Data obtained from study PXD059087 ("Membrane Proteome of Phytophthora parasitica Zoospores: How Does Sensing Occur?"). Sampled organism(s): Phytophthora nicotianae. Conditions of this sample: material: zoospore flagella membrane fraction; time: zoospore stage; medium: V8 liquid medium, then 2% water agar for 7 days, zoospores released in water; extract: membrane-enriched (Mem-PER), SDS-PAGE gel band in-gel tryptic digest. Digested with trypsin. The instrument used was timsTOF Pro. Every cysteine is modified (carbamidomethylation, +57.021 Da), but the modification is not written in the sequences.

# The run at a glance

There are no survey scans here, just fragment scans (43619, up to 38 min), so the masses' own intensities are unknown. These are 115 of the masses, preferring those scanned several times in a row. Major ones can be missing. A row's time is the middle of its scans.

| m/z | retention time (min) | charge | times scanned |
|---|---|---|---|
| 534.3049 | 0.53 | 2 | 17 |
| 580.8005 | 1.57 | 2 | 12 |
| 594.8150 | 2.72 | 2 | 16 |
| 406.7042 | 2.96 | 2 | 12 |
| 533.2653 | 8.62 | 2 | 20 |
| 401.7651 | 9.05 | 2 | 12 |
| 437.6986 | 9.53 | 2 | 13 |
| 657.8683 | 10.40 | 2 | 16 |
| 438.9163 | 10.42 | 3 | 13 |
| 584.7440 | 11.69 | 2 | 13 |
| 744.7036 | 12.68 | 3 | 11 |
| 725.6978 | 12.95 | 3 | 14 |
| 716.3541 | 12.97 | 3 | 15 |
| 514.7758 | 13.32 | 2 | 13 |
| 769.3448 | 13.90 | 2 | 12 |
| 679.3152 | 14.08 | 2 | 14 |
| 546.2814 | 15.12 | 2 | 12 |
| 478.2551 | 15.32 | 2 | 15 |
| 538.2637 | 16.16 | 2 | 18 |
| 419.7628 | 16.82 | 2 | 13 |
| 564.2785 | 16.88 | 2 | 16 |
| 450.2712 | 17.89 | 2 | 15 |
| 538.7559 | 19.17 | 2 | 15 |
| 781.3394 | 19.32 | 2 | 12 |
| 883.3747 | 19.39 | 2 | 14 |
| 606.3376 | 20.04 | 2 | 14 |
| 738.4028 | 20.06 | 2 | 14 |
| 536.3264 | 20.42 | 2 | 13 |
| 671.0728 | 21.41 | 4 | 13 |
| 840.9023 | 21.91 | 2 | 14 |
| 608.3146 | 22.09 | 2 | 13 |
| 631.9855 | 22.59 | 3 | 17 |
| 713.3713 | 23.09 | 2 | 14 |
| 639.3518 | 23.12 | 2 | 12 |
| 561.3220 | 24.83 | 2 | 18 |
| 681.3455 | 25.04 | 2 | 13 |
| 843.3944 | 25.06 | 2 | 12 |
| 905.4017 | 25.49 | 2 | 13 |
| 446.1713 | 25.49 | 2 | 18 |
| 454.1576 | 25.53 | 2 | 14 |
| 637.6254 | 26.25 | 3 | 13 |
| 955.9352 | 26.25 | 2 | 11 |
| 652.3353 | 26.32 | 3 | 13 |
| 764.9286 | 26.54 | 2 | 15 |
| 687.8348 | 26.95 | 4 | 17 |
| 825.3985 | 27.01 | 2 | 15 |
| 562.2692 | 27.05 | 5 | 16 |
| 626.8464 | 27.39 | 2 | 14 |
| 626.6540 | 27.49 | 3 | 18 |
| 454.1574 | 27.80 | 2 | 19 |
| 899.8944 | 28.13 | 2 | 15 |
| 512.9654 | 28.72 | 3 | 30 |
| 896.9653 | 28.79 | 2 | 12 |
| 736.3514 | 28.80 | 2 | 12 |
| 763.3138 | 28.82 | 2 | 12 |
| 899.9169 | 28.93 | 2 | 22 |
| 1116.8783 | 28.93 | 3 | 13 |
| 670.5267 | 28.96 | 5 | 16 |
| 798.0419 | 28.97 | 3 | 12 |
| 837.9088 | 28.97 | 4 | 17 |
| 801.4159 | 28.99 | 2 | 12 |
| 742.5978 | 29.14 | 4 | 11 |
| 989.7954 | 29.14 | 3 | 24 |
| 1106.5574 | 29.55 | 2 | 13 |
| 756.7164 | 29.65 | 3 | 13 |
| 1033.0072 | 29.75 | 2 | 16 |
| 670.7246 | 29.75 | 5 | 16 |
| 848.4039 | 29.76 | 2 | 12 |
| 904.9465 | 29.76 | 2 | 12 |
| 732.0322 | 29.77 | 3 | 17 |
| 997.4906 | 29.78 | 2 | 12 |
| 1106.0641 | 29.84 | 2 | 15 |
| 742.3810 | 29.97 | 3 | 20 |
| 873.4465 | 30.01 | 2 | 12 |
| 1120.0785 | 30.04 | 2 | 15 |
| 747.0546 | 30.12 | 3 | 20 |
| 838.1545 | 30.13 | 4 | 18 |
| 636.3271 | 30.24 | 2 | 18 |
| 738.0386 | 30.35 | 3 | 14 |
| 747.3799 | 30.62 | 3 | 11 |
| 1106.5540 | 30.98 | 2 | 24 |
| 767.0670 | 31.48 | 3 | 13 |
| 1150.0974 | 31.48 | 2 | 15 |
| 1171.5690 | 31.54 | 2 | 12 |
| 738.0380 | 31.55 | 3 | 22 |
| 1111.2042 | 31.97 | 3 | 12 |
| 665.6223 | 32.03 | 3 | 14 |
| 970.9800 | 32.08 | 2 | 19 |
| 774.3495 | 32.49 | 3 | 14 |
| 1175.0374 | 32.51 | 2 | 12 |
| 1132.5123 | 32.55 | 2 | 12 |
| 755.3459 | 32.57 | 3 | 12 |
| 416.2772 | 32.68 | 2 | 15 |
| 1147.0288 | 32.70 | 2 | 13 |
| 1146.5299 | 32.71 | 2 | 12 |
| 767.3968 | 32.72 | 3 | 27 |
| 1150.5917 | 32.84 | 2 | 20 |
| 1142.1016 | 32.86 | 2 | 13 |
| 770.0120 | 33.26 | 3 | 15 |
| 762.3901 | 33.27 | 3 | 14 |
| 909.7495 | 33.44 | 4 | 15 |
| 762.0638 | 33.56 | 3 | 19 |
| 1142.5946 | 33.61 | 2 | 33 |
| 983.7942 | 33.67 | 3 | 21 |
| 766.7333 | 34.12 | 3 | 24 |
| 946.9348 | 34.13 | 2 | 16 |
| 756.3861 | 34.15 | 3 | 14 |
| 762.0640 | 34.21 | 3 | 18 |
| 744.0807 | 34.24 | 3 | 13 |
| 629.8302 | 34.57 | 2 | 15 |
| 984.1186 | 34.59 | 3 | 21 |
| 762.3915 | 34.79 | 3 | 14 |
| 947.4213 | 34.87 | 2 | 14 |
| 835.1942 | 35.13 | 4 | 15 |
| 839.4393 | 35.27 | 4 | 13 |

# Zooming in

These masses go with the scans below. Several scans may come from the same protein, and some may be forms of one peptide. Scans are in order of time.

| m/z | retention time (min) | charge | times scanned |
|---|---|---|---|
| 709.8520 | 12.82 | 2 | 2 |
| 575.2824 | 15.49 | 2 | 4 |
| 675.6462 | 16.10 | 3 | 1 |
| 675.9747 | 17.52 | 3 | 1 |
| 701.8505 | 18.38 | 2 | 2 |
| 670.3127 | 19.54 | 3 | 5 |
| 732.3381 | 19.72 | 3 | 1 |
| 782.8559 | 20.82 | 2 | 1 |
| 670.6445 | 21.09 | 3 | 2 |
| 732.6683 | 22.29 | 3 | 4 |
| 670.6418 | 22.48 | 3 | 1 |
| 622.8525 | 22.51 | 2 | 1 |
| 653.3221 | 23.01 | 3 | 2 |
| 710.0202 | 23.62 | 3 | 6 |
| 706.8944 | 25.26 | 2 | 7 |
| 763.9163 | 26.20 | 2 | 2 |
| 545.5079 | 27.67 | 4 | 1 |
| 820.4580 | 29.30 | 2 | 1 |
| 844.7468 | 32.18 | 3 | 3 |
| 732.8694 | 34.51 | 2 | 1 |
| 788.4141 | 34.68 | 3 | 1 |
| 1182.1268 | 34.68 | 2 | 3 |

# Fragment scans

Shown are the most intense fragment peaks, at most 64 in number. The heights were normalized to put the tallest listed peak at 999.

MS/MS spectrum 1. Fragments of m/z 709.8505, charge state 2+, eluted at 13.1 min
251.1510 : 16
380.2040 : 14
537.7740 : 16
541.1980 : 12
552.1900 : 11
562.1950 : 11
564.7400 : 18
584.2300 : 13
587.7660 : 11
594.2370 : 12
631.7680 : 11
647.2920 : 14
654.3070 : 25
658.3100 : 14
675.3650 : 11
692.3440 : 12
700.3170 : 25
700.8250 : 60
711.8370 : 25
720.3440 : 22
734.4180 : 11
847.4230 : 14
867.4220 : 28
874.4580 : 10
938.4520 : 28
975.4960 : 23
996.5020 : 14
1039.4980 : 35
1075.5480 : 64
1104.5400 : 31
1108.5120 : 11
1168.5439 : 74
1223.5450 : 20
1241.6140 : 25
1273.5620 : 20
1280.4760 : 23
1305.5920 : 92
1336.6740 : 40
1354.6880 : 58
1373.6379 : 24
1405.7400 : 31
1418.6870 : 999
Ions assigned: y7 at 720.34, y8 at 867.42, y9 at 938.45, y10 at 1039.50, y11 at 1168.54, y12 at 1305.59, b2 at 251.15, y9-CH4SO at 874.46, y10-CH4SO at 975.50, y11-CH4SO at 1104.54, precursor at 1418.69
Likeliest peptide: LHETAFM[+15.9949]GNGLGR, probable, 90%
From: mitochondrial processing peptidase (AM587_10010230, W2LCI8)

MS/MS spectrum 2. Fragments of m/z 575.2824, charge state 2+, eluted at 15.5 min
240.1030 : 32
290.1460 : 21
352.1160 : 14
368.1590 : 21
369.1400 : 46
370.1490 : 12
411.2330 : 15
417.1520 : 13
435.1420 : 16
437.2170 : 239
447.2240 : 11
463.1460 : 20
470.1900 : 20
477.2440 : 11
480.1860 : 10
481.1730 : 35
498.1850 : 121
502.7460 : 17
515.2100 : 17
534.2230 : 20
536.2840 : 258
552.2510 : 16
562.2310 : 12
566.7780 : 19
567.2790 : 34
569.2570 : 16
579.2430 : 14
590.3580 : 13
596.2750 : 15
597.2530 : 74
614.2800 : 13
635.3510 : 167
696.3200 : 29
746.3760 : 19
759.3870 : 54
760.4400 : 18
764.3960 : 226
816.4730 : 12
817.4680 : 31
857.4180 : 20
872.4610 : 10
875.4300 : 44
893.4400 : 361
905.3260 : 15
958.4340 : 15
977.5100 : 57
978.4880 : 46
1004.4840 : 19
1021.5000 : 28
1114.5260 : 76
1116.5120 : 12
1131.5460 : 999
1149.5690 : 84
Ions assigned: y2 at 290.15, y3 at 437.22, y4 at 536.28, y5 at 635.35, y6 at 764.40, y7 at 893.44, y7^2 at 447.22, y8 at 1021.50, b4 at 515.21, b5 at 614.28, y6-H2O at 746.38, y7-H2O at 875.43, y8-NH3 at 1004.48, y8-NH3^2 at 502.75, b3-H2O at 368.16, b3-NH3 at 369.14, b4-NH3 at 498.19, b5-H2O at 596.28, b5-NH3 at 597.25, b6-NH3 at 696.32
Likeliest peptide: QQEEVVFDR, confident, 99%
From: mitochondrial processing peptidase (AM587_10010230, W2LCI8)

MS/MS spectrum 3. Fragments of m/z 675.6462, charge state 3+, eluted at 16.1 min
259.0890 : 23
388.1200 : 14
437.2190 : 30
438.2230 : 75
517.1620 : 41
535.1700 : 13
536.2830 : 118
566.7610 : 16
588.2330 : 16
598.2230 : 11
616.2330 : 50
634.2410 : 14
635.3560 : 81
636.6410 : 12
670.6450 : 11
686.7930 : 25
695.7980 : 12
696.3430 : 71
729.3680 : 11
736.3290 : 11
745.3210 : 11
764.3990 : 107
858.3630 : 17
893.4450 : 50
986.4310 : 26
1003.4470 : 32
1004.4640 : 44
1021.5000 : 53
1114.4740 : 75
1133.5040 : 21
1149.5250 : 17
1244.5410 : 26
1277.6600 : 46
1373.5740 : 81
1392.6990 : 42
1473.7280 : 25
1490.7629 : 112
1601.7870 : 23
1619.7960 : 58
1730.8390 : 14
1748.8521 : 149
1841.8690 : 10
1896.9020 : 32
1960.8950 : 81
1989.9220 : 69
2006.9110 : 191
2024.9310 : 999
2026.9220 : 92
Compared with scan 2, the neutral mass is about 875.37 Da heavier. Shared peaks include scan 2's y3, y4, y5, y6, y7 and y8.
Ions assigned: y3 at 437.22, y4 at 536.28, y5 at 635.36, y6 at 764.40, y7 at 893.45, y8 at 1021.50, y10 at 1277.66, y11^2 at 696.34, y12 at 1490.76, y13 at 1619.80, y14 at 1748.85, b4 at 535.17, b5 at 634.24, b9^2 at 566.76, b11^2 at 695.80, b12^2 at 745.32, y7-H2O^2 at 438.22, y8-NH3 at 1004.46, y12-NH3 at 1473.73, y13-H2O at 1601.79, y14-H2O at 1730.84, b3-H2O at 388.12, b4-H2O at 517.16, b5-H2O at 616.23, b7-H2O at 858.36, b8-H2O at 986.43, b9-H2O at 1114.47, b11-NH3 at 1373.57, b11-H2O^2 at 686.79, b12-H2O^2 at 736.33, precursor at 2024.93
Likeliest peptide: EM[+15.9949]EEVNKQQEEVVFDR, confident, 99%
From: mitochondrial processing peptidase (AM587_10010230, W2LCI8)

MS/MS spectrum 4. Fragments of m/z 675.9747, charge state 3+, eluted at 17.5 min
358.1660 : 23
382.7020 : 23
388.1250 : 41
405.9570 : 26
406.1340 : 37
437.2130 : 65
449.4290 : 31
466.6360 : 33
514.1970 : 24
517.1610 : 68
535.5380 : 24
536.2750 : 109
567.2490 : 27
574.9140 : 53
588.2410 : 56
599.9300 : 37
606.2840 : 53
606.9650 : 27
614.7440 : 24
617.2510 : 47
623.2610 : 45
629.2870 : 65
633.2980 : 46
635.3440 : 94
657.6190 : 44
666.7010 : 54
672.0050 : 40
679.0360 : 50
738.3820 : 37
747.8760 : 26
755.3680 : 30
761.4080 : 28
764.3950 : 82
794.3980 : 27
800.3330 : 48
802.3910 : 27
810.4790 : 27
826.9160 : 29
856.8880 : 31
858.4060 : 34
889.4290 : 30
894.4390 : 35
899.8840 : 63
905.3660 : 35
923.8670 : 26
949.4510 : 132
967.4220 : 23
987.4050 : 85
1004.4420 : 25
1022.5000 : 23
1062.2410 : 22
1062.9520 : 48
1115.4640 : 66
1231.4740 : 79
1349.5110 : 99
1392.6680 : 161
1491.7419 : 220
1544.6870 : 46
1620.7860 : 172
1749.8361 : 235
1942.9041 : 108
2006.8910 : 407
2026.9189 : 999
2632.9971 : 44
Against scan 3, this peptide measures about 0.99 Da heavier. The peaks in common include that scan's y3, y4, y5 and y6. Moved by the same mass, divided by the ion's charge: that scan's b9^2 to 567.25, y12 to 1491.74, y13 to 1620.79, y14 to 1749.84.
Ions assigned: y3 at 437.21, y4 at 536.28, y5 at 635.34, y6 at 764.40, y6^2 at 382.70, y11 at 1392.67, y12 at 1491.74, y13 at 1620.79, y14 at 1749.84, b3 at 406.13, b8 at 1004.44, b9^2 at 567.25, y13-NH3^2 at 802.39, b3-H2O at 388.13, b4-H2O at 517.16, b8-NH3 at 987.41, b9-H2O at 1115.46, b10-NH3^2 at 623.26
Likeliest peptide: EM[+15.9949]EEVNKQQ[+0.9840]EEVVFDR, possible, 50%; or EM[+15.9949]EEVN[+0.9840]KQQEEVVFDR, unlikely, 25%; or EM[+15.9949]EEVNKQ[+0.9840]QEEVVFDR, unlikely, 25%
From: mitochondrial processing peptidase (AM587_10010230, W2LCI8)

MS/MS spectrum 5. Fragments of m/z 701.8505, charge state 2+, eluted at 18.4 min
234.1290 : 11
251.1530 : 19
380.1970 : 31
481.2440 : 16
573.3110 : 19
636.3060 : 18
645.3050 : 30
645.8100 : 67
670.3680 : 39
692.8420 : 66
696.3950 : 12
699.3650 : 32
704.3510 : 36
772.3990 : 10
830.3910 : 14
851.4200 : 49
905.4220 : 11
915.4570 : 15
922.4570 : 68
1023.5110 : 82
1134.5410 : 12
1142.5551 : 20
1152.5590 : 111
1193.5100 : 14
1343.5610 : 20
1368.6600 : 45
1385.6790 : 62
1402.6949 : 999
Against scan 1, the neutral mass is about 16.00 Da lighter. Shared peaks include that scan's b2. Moved by the same mass: scan 1's y7 to 704.35, y8 to 851.42, y9 to 922.46, y10 to 1023.51, y11 to 1152.56.
Ions assigned: y6 at 573.31, y7 at 704.35, y8 at 851.42, y9 at 922.46, y10 at 1023.51, y11 at 1152.56, y12^2 at 645.31, b2 at 251.15, b3 at 380.20, b4 at 481.24, b7 at 830.39, y9-NH3 at 905.42, y11-H2O at 1134.54, y12-H2O^2 at 636.31, precursor-H2O^2 at 692.84, precursor at 1402.69
Likeliest peptide: LHETAFMGNGLGR, confident, 99%
From: mitochondrial processing peptidase (AM587_10010230, W2LCI8)

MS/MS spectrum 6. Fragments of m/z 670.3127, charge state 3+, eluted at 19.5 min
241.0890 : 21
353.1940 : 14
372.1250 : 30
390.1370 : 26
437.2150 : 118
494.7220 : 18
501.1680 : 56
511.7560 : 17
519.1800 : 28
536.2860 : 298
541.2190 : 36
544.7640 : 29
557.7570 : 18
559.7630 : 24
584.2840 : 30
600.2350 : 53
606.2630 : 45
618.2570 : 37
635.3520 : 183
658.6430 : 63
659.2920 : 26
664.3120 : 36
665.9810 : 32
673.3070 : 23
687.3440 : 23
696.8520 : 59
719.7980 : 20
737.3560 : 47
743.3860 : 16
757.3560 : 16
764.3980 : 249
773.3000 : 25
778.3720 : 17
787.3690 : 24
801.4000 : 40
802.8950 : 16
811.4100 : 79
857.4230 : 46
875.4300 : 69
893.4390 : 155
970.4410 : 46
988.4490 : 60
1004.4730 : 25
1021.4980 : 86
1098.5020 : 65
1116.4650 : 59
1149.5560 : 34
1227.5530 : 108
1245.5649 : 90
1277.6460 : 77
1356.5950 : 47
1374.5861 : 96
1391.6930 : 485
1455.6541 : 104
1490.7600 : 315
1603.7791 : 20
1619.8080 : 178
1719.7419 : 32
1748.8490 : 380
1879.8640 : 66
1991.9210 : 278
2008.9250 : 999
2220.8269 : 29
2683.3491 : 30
Relative to scan 3, this peptide measures about 16.00 Da lighter. Recurring here: scan 3's y5, y6, y7, y8, y10, y12, y13 and y14. Moved by the same mass: that scan's b4 to 519.18.
Ions assigned: y3 at 437.22, y4 at 536.29, y5 at 635.35, y6 at 764.40, y7 at 893.44, y8 at 1021.50, y9 at 1149.56, y10 at 1277.65, y11 at 1391.69, y12 at 1490.76, y13 at 1619.81, y14 at 1748.85, y15 at 1879.86, b3 at 390.14, b4 at 519.18, b8 at 988.45, b8^2 at 494.72, b11 at 1374.59, y7-H2O at 875.43, y8-NH3 at 1004.47, y11-H2O^2 at 687.34, y13-H2O^2 at 801.40, b3-H2O at 372.13, b4-H2O at 501.17, b5-H2O at 600.24, b8-H2O at 970.44, b9-H2O at 1098.50, b11-H2O at 1356.60, b12-H2O at 1455.65, precursor-H2O^3 at 664.31, precursor at 2008.93
Likeliest peptide: EMEEVNKQQEEVVFDR, confident, 99%
From: mitochondrial processing peptidase (AM587_10010230, W2LCI8)

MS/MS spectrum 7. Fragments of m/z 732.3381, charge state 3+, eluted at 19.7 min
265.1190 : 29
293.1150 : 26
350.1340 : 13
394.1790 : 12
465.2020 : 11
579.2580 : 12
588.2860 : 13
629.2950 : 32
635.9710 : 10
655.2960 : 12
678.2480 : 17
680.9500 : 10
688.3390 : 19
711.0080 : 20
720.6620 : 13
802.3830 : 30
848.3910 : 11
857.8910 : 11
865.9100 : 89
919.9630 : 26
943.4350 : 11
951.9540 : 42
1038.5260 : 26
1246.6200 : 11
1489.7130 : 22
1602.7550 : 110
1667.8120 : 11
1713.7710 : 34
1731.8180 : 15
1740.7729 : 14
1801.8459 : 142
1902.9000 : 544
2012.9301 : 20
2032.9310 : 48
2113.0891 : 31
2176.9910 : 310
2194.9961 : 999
Ions assigned: y8 at 1038.53, y9^2 at 588.29, y10 at 1246.62, y14 at 1602.76, y15^2 at 865.91, y16 at 1801.85, y17 at 1902.90, y17^2 at 951.95, b2 at 293.12, b4 at 465.20, b11^2 at 579.26, y15-NH3 at 1713.77, y17-NH3^2 at 943.44, a2 at 265.12, precursor-CH4SO^3 at 711.01, precursor at 2195.00
Likeliest peptide: YETAQNNGAAHFLEHM[+15.9949]AFK, probable, 90%
From: mitochondrial processing peptidase (AM587_10010230, W2LCI8)

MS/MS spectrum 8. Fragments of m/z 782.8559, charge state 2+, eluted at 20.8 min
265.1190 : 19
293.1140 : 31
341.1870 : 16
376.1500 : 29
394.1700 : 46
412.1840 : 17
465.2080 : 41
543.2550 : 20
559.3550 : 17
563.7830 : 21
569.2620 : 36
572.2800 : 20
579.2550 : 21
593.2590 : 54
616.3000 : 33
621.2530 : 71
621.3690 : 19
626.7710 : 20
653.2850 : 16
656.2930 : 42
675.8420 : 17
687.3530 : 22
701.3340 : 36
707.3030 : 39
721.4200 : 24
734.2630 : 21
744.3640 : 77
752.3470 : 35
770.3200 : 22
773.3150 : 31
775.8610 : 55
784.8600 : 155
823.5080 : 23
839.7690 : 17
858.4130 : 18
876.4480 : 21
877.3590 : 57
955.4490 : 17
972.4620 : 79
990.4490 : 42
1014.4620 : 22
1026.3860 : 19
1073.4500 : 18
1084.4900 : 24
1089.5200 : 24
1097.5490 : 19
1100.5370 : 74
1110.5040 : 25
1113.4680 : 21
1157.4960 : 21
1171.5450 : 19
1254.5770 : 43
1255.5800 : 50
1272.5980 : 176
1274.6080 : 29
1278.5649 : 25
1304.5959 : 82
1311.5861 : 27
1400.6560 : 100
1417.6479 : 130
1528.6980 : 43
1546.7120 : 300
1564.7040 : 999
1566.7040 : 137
Relative to scan 7, this peptide measures about 630.30 Da lighter. Recurring here: that scan's b2 and b11^2. Moved by the same mass: scan 7's y14 to 972.46 (y9 here), y16 to 1171.55 (y11 here), y17 to 1272.60 (y12 here).
Ions assigned: y5 at 616.30, y6 at 687.35, y7 at 744.36, y8 at 858.41, y9 at 972.46, y11 at 1171.55, y12 at 1272.60, y13^2 at 701.33, b2 at 293.11, b5 at 593.26, b6 at 707.30, b11 at 1157.50, b11^2 at 579.26, b13 at 1417.65, y12-H2O at 1254.58, y12-NH3 at 1255.58, b3-H2O at 376.15, a2 at 265.12, precursor at 1564.70
Likeliest peptide: YETAQNNGAAHFLE, confident, 99%
From: mitochondrial processing peptidase (AM587_10010230, W2LCI8)

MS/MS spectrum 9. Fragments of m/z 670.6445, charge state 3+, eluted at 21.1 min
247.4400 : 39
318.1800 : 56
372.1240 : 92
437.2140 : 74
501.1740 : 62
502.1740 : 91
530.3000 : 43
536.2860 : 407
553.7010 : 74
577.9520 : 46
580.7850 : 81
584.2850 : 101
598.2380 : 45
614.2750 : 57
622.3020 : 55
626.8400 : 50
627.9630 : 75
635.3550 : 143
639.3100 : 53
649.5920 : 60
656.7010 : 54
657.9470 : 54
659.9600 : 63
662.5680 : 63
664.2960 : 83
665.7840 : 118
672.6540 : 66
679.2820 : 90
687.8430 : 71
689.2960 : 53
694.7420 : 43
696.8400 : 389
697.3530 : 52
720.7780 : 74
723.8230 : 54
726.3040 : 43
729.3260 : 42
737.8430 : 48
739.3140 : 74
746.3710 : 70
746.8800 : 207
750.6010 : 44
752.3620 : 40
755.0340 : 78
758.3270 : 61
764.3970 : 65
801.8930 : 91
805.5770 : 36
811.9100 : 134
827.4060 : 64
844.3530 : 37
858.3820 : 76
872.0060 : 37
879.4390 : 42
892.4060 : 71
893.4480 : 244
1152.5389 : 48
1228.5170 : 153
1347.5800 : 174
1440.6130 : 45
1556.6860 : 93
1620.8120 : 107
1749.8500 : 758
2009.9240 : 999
Ions assigned: y3 at 437.21, y4 at 536.29, y5 at 635.36, y5^2 at 318.18, y6 at 764.40, y7 at 893.45, y11^2 at 696.84, y12^2 at 746.37, y13 at 1620.81, y14 at 1749.85, y11-H2O^2 at 687.84, y13-H2O^2 at 801.89, b3-H2O at 372.12, b4-H2O at 501.17, b10-H2O at 1228.52, b11-H2O^2 at 679.28, b12-NH3^2 at 729.33, b13-NH3 at 1556.69, precursor at 2009.92
Likeliest peptide: EMEEVNKQ[+0.9840]QEEVVFDR, unlikely, 35%; or EMEEVNKQQ[+0.9840]EEVVFDR, unlikely, 35%; or EMEEVN[+0.9840]KQQEEVVFDR, unlikely, 30%
From: mitochondrial processing peptidase (AM587_10010230, W2LCI8)

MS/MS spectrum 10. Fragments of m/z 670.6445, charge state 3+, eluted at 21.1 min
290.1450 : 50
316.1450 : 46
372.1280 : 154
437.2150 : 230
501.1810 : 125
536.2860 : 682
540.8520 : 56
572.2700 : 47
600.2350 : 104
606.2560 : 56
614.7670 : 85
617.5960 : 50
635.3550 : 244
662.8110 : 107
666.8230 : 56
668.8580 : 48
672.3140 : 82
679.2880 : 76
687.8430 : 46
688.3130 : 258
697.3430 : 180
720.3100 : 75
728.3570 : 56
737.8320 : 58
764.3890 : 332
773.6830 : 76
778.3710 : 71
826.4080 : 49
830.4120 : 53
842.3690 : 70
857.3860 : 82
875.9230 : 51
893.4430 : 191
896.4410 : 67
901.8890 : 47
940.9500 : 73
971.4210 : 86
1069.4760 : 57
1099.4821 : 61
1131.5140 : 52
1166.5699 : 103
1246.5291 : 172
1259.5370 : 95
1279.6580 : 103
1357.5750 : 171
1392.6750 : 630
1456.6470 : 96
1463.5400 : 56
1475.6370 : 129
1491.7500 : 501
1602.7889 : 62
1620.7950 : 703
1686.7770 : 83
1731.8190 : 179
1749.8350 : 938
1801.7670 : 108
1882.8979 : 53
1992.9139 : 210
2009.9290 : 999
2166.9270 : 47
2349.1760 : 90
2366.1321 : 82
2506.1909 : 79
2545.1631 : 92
Against scan 6, this peptide measures about 1.00 Da heavier. The peaks in common include that scan's y3, y4, y5, y6 and y7. Moved by the same mass: scan 6's y11 to 1392.68, y12 to 1491.75, y13 to 1620.80, y14 to 1749.84.
Ions assigned: y2 at 290.15, y3 at 437.22, y4 at 536.29, y5 at 635.36, y6 at 764.39, y7 at 893.44, y11 at 1392.68, y12 at 1491.75, y13 at 1620.80, y14 at 1749.84, y15^2 at 940.95, b10 at 1246.53, b12^2 at 737.83, y11-H2O^2 at 687.84, y13-H2O at 1602.79, y14-H2O at 1731.82, b3-H2O at 372.13, b5-H2O at 600.24, b7-H2O at 842.37, b8-H2O at 971.42, b9-H2O at 1099.48, b10-H2O^2 at 614.77, b11-H2O at 1357.58, b11-H2O^2 at 679.29, b12-H2O at 1456.65, precursor at 2009.93
Likeliest peptide: EMEEVNKQ[+0.9840]QEEVVFDR, possible, 55%; or EMEEVN[+0.9840]KQQEEVVFDR, unlikely, 20%; or EMEEVNKQQ[+0.9840]EEVVFDR, unlikely, 20%
From: mitochondrial processing peptidase (AM587_10010230, W2LCI8)

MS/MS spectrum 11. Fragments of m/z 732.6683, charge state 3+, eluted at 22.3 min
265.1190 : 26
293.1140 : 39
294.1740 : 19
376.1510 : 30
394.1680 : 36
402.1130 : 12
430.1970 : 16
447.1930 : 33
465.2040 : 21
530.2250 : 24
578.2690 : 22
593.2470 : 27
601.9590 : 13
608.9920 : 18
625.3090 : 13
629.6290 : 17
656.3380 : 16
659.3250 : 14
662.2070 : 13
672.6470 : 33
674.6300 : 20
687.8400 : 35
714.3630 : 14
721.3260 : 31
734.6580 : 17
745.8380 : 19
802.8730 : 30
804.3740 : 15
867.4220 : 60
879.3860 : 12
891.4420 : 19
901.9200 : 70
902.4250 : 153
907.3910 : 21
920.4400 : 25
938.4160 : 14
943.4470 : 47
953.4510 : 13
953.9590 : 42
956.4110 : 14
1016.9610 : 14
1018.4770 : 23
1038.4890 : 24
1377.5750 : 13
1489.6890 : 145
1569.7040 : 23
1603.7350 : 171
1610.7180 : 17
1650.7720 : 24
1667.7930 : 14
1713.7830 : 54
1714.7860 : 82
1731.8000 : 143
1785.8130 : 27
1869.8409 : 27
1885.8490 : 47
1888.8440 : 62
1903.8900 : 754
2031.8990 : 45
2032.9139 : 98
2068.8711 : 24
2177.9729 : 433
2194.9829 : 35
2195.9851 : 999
Against scan 7, this peptide measures about 0.99 Da heavier. Shared peaks include that scan's b2 and b4. Shifted by that mass: scan 7's y14 to 1603.74, y17 to 1903.89.
Ions assigned: y7 at 891.44, y8 at 1038.49, y11^2 at 659.33, y12^2 at 687.84, y13 at 1489.69, y14 at 1603.74, y15 at 1731.80, y16^2 at 901.92, y17 at 1903.89, y18 at 2032.91, y18^2 at 1016.96, b2 at 293.11, b3 at 394.17, b4 at 465.20, b5 at 593.25, y6-CH4SO at 714.36, y15-CH4SO at 1667.79, y15-H2O at 1713.78, y15-NH3 at 1714.79, y16-NH3 at 1785.81, y17-H2O at 1885.85, y17-H2O^2 at 943.45, b3-H2O at 376.15, b4-H2O at 447.19, b16-H2O^2 at 907.39, b18-H2O at 2031.90, a2 at 265.12, precursor at 2195.99, internal-ETAQ at 430.20
Likeliest peptide: YETAQNN[+0.9840]GAAHFLEHM[+15.9949]AFK, probable, 90%; or YETAQNN[+0.9840]GAAHFLEH[+15.9949]MAFK, unlikely, 5%
From: mitochondrial processing peptidase (AM587_10010230, W2LCI8)

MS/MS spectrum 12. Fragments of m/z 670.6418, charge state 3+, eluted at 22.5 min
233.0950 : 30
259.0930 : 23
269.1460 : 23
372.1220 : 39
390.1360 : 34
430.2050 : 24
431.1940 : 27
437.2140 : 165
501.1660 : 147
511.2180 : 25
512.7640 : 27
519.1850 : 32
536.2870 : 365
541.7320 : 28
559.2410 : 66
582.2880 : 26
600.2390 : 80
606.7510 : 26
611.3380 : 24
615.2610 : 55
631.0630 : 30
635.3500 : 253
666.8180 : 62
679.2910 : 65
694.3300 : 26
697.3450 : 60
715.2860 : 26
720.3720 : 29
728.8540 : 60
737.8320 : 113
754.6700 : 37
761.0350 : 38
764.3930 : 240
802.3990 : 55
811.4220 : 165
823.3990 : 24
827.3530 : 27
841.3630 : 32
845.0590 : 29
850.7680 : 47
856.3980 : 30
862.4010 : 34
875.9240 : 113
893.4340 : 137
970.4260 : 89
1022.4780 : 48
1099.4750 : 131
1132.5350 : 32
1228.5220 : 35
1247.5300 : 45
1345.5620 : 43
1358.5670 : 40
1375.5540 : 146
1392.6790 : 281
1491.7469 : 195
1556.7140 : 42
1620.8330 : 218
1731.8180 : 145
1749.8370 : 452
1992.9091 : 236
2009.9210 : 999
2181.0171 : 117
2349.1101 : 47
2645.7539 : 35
Relative to scan 6, this peptide measures about 0.99 Da heavier. Shared peaks include that scan's b3, b4, y3, y4, y5, y6 and y7. Shifted by that mass: that scan's b11 to 1375.55, y8 to 1022.48, y11 to 1392.68, y12 to 1491.75, y14 to 1749.84.
Ions assigned: y3 at 437.21, y4 at 536.29, y5 at 635.35, y6 at 764.39, y7 at 893.43, y8 at 1022.48, y11 at 1392.68, y12 at 1491.75, y14 at 1749.84, b3 at 390.14, b4 at 519.19, b9^2 at 559.24, b11 at 1375.55, b12^2 at 737.83, y9-H2O at 1132.54, y13-NH3^2 at 802.40, y14-H2O at 1731.82, b3-H2O at 372.12, b4-H2O at 501.17, b5-H2O at 600.24, b8-H2O at 970.43, b9-H2O at 1099.48, b10-H2O at 1228.52, b10-NH3^2 at 615.26, b11-NH3 at 1358.57, b11-H2O^2 at 679.29, a2 at 233.10, precursor at 2009.92, internal-EE at 259.09
Likeliest peptide: EMEEVNKQQ[+0.9840]EEVVFDR, confident, 98%
From: mitochondrial processing peptidase (AM587_10010230, W2LCI8)

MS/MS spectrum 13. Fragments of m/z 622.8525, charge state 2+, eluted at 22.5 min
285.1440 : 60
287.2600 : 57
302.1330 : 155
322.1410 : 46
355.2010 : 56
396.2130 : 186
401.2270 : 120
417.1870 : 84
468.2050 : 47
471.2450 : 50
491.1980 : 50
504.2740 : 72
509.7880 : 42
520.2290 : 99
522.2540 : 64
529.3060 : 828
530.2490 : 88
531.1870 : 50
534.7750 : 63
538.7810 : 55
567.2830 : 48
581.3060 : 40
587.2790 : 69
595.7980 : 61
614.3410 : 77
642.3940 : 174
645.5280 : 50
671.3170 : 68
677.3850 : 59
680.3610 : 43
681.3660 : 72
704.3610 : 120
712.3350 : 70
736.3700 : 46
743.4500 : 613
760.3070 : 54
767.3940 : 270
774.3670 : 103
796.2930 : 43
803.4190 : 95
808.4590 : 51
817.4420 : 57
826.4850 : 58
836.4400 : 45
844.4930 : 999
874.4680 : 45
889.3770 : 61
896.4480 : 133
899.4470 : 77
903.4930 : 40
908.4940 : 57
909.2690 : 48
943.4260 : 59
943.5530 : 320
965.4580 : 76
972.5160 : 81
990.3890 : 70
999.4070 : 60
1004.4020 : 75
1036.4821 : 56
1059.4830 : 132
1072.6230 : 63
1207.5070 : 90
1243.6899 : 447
Ions assigned: y5 at 529.31, y6 at 642.39, y7 at 743.45, y8 at 844.49, y9 at 943.55, b3 at 302.13, y8-H2O at 826.49, precursor-NH3^2 at 614.34
Likeliest peptide: ATEVTTLPSGLR, probable, 90%
From: mitochondrial processing peptidase (AM587_10010230, W2LCI8)

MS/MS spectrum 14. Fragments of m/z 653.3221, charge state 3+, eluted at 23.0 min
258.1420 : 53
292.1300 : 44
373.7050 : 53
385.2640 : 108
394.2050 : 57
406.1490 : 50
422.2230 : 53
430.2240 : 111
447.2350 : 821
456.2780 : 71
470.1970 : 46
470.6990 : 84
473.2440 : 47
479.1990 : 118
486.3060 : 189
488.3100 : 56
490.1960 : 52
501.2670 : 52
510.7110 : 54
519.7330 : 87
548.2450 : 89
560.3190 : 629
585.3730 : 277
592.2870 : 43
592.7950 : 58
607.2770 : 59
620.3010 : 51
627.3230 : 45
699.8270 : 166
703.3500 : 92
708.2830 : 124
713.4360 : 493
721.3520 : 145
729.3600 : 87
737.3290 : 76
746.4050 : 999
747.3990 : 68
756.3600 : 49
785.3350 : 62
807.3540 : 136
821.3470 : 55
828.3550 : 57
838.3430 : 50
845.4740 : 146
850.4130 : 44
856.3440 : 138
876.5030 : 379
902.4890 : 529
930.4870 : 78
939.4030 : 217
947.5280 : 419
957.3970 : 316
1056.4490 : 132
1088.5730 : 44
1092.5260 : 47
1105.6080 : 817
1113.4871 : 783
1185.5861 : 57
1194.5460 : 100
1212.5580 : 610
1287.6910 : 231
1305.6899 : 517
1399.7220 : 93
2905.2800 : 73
Ions assigned: y5 at 447.24, y6 at 560.32, y7 at 746.41, y7^2 at 373.71, y8 at 845.47, y9 at 902.49, b9 at 856.34, b10 at 957.40, b10^2 at 479.20, b11 at 1056.45, b12 at 1113.49, b13 at 1212.56, b14^2 at 699.83, b15^2 at 756.36, y7-NH3 at 729.36, b9-H2O at 838.34, b10-H2O at 939.40, b10-H2O^2 at 470.20, b11-H2O^2 at 519.73, b12-H2O^2 at 548.25, b13-H2O at 1194.55, a9 at 828.36
Likeliest peptide: SEGSHGETATVGVWIGAGSR, probable, 90%
From: mitochondrial processing peptidase (AM587_10010230, W2LCI8)

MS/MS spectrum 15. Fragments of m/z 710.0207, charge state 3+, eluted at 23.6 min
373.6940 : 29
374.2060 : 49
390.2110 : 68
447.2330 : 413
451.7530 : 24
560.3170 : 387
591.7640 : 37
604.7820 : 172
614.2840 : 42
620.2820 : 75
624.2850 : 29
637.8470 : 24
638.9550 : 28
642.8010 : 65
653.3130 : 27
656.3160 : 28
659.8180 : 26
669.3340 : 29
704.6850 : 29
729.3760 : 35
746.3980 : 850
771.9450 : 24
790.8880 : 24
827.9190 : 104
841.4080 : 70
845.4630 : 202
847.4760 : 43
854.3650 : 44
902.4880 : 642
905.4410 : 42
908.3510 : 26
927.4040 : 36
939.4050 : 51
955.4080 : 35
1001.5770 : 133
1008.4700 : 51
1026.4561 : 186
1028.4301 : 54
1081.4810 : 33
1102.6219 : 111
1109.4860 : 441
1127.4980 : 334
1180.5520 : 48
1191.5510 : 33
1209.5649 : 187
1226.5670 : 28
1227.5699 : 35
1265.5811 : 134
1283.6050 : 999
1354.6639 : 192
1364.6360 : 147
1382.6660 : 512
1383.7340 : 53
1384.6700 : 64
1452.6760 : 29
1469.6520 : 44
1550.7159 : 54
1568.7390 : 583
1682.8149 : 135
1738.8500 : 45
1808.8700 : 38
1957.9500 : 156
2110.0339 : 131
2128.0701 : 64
Compared with scan 14, this peptide measures about 170.10 Da heavier. Recurring here: that scan's y5, y6, y7, y8 and y9. Moved by the same mass: scan 14's b9 to 1026.46 (b11 here), b10 to 1127.50 (b12 here), b11 to 1226.57 (b13 here), b12 to 1283.61 (b14 here), b13 to 1382.67 (b15 here).
Ions assigned: y4 at 390.21, y5 at 447.23, y6 at 560.32, y7 at 746.40, y8 at 845.46, y9 at 902.49, y9^2 at 451.75, y11 at 1102.62, y13^2 at 637.85, y20 at 1957.95, b9 at 854.37, b10 at 955.41, b11 at 1026.46, b12 at 1127.50, b13 at 1226.57, b14 at 1283.61, b15 at 1382.67, b16 at 1568.74, b17^2 at 841.41, b18 at 1738.85, b19^2 at 905.44, y7-NH3 at 729.38, y16-NH3^2 at 790.89, b12-H2O at 1109.49, b13-H2O^2 at 604.78, b14-H2O at 1265.58, b15-H2O at 1364.64, b16-H2O at 1550.72, a15 at 1354.66, b13 iso1 at 1227.57
Likeliest peptide: VASEGSHGETATVGVWIGAGSR, confident, 99%
From: mitochondrial processing peptidase (AM587_10010230, W2LCI8)

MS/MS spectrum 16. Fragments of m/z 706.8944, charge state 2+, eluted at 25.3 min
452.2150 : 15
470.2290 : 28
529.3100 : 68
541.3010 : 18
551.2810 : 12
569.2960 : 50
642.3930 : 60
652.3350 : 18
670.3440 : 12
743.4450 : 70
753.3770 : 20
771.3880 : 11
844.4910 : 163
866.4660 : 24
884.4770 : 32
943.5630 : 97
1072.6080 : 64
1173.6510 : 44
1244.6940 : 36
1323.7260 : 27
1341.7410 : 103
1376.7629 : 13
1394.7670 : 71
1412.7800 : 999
Compared with scan 13, the neutral mass is about 168.08 Da heavier. The peaks in common include scan 13's y5, y6, y7, y8 and y9. Moved by the same mass: scan 13's b3 to 470.23 (b5 here).
Ions assigned: y5 at 529.31, y6 at 642.39, y7 at 743.45, y8 at 844.49, y9 at 943.56, y10 at 1072.61, y11 at 1173.65, y12 at 1244.69, y13 at 1341.74, b5 at 470.23, b6 at 569.30, b7 at 670.34, b8 at 771.39, b9 at 884.48, y13-H2O at 1323.73, b5-H2O at 452.22, b6-H2O at 551.28, b7-H2O at 652.34, b8-H2O at 753.38, b9-H2O at 866.47, a6 at 541.30, precursor at 1412.78
Likeliest peptide: APATEVTTLPSGLR, confident, 99%
From: mitochondrial processing peptidase (AM587_10010230, W2LCI8)

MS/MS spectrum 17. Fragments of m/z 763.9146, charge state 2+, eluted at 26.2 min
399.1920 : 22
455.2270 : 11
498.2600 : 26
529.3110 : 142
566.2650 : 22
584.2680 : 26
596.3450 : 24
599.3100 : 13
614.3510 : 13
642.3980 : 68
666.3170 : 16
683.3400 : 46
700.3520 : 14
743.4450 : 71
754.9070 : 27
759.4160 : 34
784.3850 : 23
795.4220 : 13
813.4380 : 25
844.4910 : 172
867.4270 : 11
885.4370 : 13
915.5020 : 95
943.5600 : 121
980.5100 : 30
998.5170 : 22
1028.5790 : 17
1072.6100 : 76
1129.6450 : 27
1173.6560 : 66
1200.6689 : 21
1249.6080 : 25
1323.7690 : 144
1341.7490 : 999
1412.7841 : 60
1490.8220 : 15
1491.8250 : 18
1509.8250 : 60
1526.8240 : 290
Relative to scan 16, this peptide measures about 114.04 Da heavier. Shared peaks include scan 16's y5, y6, y7, y8, y9, y10, y11 and y13. Moved by the same mass: that scan's b5 to 584.27 (b6 here), b6 to 683.34 (b7 here), b7 to 784.39 (b8 here), b8 to 885.44 (b9 here), b9 to 998.52 (b10 here).
Ions assigned: y5 at 529.31, y6 at 642.40, y7 at 743.45, y8 at 844.49, y9 at 943.56, y10 at 1072.61, y11 at 1173.66, y13 at 1341.75, y14 at 1412.78, b5 at 455.23, b6 at 584.27, b7 at 683.34, b8 at 784.39, b9 at 885.44, b10 at 998.52, b6-H2O at 566.27, b7-NH3 at 666.32, b9-H2O at 867.43, b10-H2O at 980.51, precursor-H2O^2 at 754.91, precursor at 1526.82, internal-PATE at 399.19, internal-PATEV at 498.26, internal-PATEVT at 599.31
Likeliest peptide: NAPATEVTTLPSGLR, confident, 99%
From: mitochondrial processing peptidase (AM587_10010230, W2LCI8)

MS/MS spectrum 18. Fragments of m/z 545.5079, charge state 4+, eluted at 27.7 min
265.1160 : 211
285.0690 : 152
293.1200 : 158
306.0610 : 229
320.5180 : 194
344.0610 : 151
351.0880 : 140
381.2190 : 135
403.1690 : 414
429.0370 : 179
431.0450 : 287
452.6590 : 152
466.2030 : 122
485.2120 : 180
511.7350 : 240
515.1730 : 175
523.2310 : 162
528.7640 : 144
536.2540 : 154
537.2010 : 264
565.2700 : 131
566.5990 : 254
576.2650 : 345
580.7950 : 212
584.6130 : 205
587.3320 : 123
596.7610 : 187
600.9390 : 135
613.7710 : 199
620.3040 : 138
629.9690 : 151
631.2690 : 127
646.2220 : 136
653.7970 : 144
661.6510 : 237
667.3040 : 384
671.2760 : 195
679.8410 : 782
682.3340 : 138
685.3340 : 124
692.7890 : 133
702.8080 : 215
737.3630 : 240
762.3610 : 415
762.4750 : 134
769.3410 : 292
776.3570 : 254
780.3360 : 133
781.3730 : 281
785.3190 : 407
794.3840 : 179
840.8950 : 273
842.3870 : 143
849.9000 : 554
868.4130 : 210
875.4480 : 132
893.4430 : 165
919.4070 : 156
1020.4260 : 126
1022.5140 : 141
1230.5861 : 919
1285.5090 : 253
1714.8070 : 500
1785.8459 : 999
Ions assigned: y6 at 762.36, y7 at 875.45, y8 at 1022.51, y10 at 1230.59, y12^2 at 679.84, y15 at 1714.81, y16 at 1785.85, y16^2 at 893.44, b10 at 1020.43, b15^2 at 842.39, a2 at 265.12
Likeliest peptide: YETAQNNGAAHFLEHMAFK, confident, 99%
From: mitochondrial processing peptidase (AM587_10010230, W2LCI8)

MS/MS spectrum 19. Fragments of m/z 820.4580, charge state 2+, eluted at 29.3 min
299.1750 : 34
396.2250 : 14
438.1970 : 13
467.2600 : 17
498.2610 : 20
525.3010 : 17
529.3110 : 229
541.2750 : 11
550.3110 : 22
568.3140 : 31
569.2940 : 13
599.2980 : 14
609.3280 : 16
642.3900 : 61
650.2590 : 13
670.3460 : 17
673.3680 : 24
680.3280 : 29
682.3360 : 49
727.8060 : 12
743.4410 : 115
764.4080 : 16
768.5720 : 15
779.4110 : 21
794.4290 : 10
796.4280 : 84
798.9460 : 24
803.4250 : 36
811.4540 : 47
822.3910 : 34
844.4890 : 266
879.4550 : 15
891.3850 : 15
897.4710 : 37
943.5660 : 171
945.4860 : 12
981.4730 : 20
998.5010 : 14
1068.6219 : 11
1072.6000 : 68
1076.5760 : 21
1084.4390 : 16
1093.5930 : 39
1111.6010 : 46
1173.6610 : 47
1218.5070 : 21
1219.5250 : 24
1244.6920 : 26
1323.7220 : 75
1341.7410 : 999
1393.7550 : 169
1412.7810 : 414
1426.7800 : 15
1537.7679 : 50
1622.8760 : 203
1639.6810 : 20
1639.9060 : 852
Compared with scan 17, this peptide measures about 113.09 Da heavier. The peaks in common include that scan's y6, y7, y8, y9, y10, y11, y13 and y14. Shifted by that mass: that scan's b5 to 568.31 (b6 here), b7 to 796.43 (b8 here), b8 to 897.47 (b9 here), b9 to 998.50 (b10 here), b10 to 1111.60 (b11 here).
Ions assigned: y5 at 529.31, y6 at 642.39, y7 at 743.44, y8 at 844.49, y9 at 943.57, y10 at 1072.60, y11 at 1173.66, y12 at 1244.69, y13 at 1341.74, y14 at 1412.78, b3 at 299.18, b4 at 396.23, b5 at 467.26, b6 at 568.31, b8 at 796.43, b9 at 897.47, b10 at 998.50, b11 at 1111.60, y13-H2O at 1323.72, b7-NH3 at 680.33, b9-H2O at 879.46, b10-NH3 at 981.47, b11-H2O at 1093.59, precursor-H2O^2 at 811.45, precursor at 1639.91, internal-PATEV at 498.26
Likeliest peptide: LNAPATEVTTLPSGLR, confident, 99%
From: mitochondrial processing peptidase (AM587_10010230, W2LCI8)

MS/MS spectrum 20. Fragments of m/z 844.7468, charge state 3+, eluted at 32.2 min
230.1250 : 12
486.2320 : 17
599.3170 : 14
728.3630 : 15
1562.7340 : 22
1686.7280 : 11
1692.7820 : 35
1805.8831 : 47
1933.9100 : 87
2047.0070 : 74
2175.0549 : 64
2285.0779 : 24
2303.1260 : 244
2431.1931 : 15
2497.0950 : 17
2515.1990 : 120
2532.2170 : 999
Ions assigned: y14 at 1562.73, y17 at 1933.91, y18 at 2047.01, y19 at 2175.05, y20 at 2303.13, y21 at 2431.19, b4 at 486.23, b5 at 599.32, b6 at 728.36, y20-H2O at 2285.08, precursor at 2532.22
Likeliest peptide: TQQQLELEIENMGGHLNAYTSR, probable, 90%
From: mitochondrial processing peptidase (AM587_10010230, W2LCI8)

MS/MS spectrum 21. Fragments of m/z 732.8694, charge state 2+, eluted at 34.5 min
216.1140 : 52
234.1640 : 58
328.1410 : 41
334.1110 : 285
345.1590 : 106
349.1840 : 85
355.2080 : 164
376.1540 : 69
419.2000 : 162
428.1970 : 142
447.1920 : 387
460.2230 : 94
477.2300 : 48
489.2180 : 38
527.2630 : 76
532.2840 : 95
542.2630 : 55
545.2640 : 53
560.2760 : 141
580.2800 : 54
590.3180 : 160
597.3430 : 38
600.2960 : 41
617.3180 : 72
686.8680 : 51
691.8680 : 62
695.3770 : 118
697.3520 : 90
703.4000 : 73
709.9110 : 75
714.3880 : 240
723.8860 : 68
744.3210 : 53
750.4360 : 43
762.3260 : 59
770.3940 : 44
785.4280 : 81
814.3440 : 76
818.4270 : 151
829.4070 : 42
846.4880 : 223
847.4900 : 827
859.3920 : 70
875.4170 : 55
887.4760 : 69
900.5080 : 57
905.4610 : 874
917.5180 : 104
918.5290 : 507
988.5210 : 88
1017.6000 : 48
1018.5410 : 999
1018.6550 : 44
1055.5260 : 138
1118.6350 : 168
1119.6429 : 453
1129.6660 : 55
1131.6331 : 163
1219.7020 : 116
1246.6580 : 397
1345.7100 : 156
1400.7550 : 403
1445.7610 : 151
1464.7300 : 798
Ions assigned: y4 at 477.23, y5 at 590.32, y6 at 703.40, y7 at 818.43, y8 at 905.46, y9 at 1018.54, y10 at 1131.63, y11 at 1246.66, y12^2 at 697.35, b3 at 334.11, b4 at 447.19, b5 at 560.28, b7 at 762.33, b8 at 875.42, b9 at 988.52, b5-H2O at 542.26, b7-H2O at 744.32, a4 at 419.20, a5 at 532.28, precursor at 1464.73, internal-M[+15.9949]DI at 376.15
Likeliest peptide: AM[+15.9949]DILSDILQN[+0.9840]SK, possible, 50%; or AM[+15.9949]DILSDILQ[+0.9840]NSK, possible, 45%
From: mitochondrial processing peptidase (AM587_10010230, W2LCI8)

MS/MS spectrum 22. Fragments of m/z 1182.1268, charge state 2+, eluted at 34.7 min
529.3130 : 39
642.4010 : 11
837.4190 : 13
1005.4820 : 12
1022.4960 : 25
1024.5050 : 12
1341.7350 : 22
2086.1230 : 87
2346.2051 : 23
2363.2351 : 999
Against scan 19, this peptide measures about 723.34 Da heavier. Recurring here: that scan's y5, y6 and y13. Moved by the same mass: that scan's b3 to 1022.50 (b9 here).
Ions assigned: y5 at 529.31, y6 at 642.40, y13 at 1341.74, y20 at 2086.12, b7 at 837.42, b9 at 1022.50, b9-NH3 at 1005.48, precursor at 2363.24
Likeliest peptide: NYPSYVLNAPATEVTTLPSGLR, possible, 60%
From: mitochondrial processing peptidase (AM587_10010230, W2LCI8), if the peptide is right

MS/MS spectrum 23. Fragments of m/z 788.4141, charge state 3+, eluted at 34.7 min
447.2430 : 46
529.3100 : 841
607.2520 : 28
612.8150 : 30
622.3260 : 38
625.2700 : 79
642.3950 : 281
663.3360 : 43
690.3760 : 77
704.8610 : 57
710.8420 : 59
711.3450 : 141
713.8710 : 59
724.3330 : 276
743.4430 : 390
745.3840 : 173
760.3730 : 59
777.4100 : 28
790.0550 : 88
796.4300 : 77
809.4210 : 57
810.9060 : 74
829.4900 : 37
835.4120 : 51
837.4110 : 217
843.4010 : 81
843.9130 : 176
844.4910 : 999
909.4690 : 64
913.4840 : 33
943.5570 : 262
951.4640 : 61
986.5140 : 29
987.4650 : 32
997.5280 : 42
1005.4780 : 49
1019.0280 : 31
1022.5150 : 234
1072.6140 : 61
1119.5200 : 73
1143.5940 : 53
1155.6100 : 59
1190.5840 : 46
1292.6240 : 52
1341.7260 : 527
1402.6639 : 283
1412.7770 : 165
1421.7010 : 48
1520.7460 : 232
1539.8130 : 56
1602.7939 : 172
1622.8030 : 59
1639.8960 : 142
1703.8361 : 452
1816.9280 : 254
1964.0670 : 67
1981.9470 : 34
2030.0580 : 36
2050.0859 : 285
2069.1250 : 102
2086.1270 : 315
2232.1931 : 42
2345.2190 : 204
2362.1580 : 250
Relative to scan 19, this peptide measures about 723.32 Da heavier. The peaks in common include scan 19's y5, y6, y7, y8, y9, y10, y13 and y14. Shifted by that mass: scan 19's b5 to 1190.58 (b11 here).
Ions assigned: y5 at 529.31, y6 at 642.40, y7 at 743.44, y8 at 844.49, y9 at 943.56, y10 at 1072.61, y13 at 1341.73, y14 at 1412.78, y16 at 1639.90, y20 at 2086.13, b5 at 625.27, b6 at 724.33, b7 at 837.41, b8 at 951.46, b11 at 1190.58, y19-NH3^2 at 986.51, y20-NH3 at 2069.13, y21-NH3 at 2232.19, b5-H2O at 607.25, b9-NH3 at 1005.48, b13-H2O at 1402.66, b15-H2O at 1602.79, b16-H2O at 1703.84, b17-H2O at 1816.93, a7 at 809.42
Likeliest peptide: NYPSYVLNAPATEVTTLPSGLR, confident, 99%
From: mitochondrial processing peptidase (AM587_10010230, W2LCI8)

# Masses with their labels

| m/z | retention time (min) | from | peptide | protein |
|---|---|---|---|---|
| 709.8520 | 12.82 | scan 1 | LHETAFM[+15.9949]GNGLGR | mitochondrial processing peptidase (W2LCI8) |
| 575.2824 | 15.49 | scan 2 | QQEEVVFDR | mitochondrial processing peptidase (W2LCI8) |
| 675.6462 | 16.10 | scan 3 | EM[+15.9949]EEVNKQQEEVVFDR | mitochondrial processing peptidase (W2LCI8) |
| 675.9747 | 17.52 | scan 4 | EM[+15.9949]EEVNKQQ[+0.9840]EEVVFDR (site uncertain) | mitochondrial processing peptidase (W2LCI8) |
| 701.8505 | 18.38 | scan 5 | LHETAFMGNGLGR | mitochondrial processing peptidase (W2LCI8) |
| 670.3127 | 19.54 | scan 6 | EMEEVNKQQEEVVFDR | mitochondrial processing peptidase (W2LCI8) |
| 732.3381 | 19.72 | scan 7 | YETAQNNGAAHFLEHM[+15.9949]AFK | mitochondrial processing peptidase (W2LCI8) |
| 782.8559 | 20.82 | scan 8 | YETAQNNGAAHFLE | mitochondrial processing peptidase (W2LCI8) |
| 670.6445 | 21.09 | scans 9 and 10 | EMEEVNKQ[+0.9840]QEEVVFDR (site uncertain) | mitochondrial processing peptidase (W2LCI8) |
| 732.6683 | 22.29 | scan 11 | YETAQNN[+0.9840]GAAHFLEHM[+15.9949]AFK (site uncertain) | mitochondrial processing peptidase (W2LCI8) |
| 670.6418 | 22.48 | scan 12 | EMEEVNKQQ[+0.9840]EEVVFDR | mitochondrial processing peptidase (W2LCI8) |
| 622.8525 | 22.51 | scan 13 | ATEVTTLPSGLR | mitochondrial processing peptidase (W2LCI8) |
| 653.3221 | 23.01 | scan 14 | SEGSHGETATVGVWIGAGSR | mitochondrial processing peptidase (W2LCI8) |
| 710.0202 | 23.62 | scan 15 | VASEGSHGETATVGVWIGAGSR | mitochondrial processing peptidase (W2LCI8) |
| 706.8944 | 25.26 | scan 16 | APATEVTTLPSGLR | mitochondrial processing peptidase (W2LCI8) |
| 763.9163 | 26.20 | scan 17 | NAPATEVTTLPSGLR | mitochondrial processing peptidase (W2LCI8) |
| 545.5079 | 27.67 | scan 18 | YETAQNNGAAHFLEHMAFK | mitochondrial processing peptidase (W2LCI8) |
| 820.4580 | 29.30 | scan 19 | LNAPATEVTTLPSGLR | mitochondrial processing peptidase (W2LCI8) |
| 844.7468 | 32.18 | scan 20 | TQQQLELEIENMGGHLNAYTSR | mitochondrial processing peptidase (W2LCI8) |
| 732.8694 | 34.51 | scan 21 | AM[+15.9949]DILSDILQN[+0.9840]SK (site uncertain) | mitochondrial processing peptidase (W2LCI8) |
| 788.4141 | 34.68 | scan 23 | NYPSYVLNAPATEVTTLPSGLR | mitochondrial processing peptidase (W2LCI8) |
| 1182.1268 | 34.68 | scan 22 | NYPSYVLNAPATEVTTLPSGLR (uncertain) | mitochondrial processing peptidase (W2LCI8), if the peptide is right |

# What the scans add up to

- Scans 1, 2, 3, 4, 5, 6, 7, 8, 9, 10, 11, 12, 13, 14, 15, 16, 17, 18, 19, 20, 21 and 23: 14 peptides of mitochondrial processing peptidase (AM587_10010230, W2LCI8). These scans cover residues 25-87, 93-114, 131-143 and 159-187 of its 466 residues. Scan 22 may belong here too.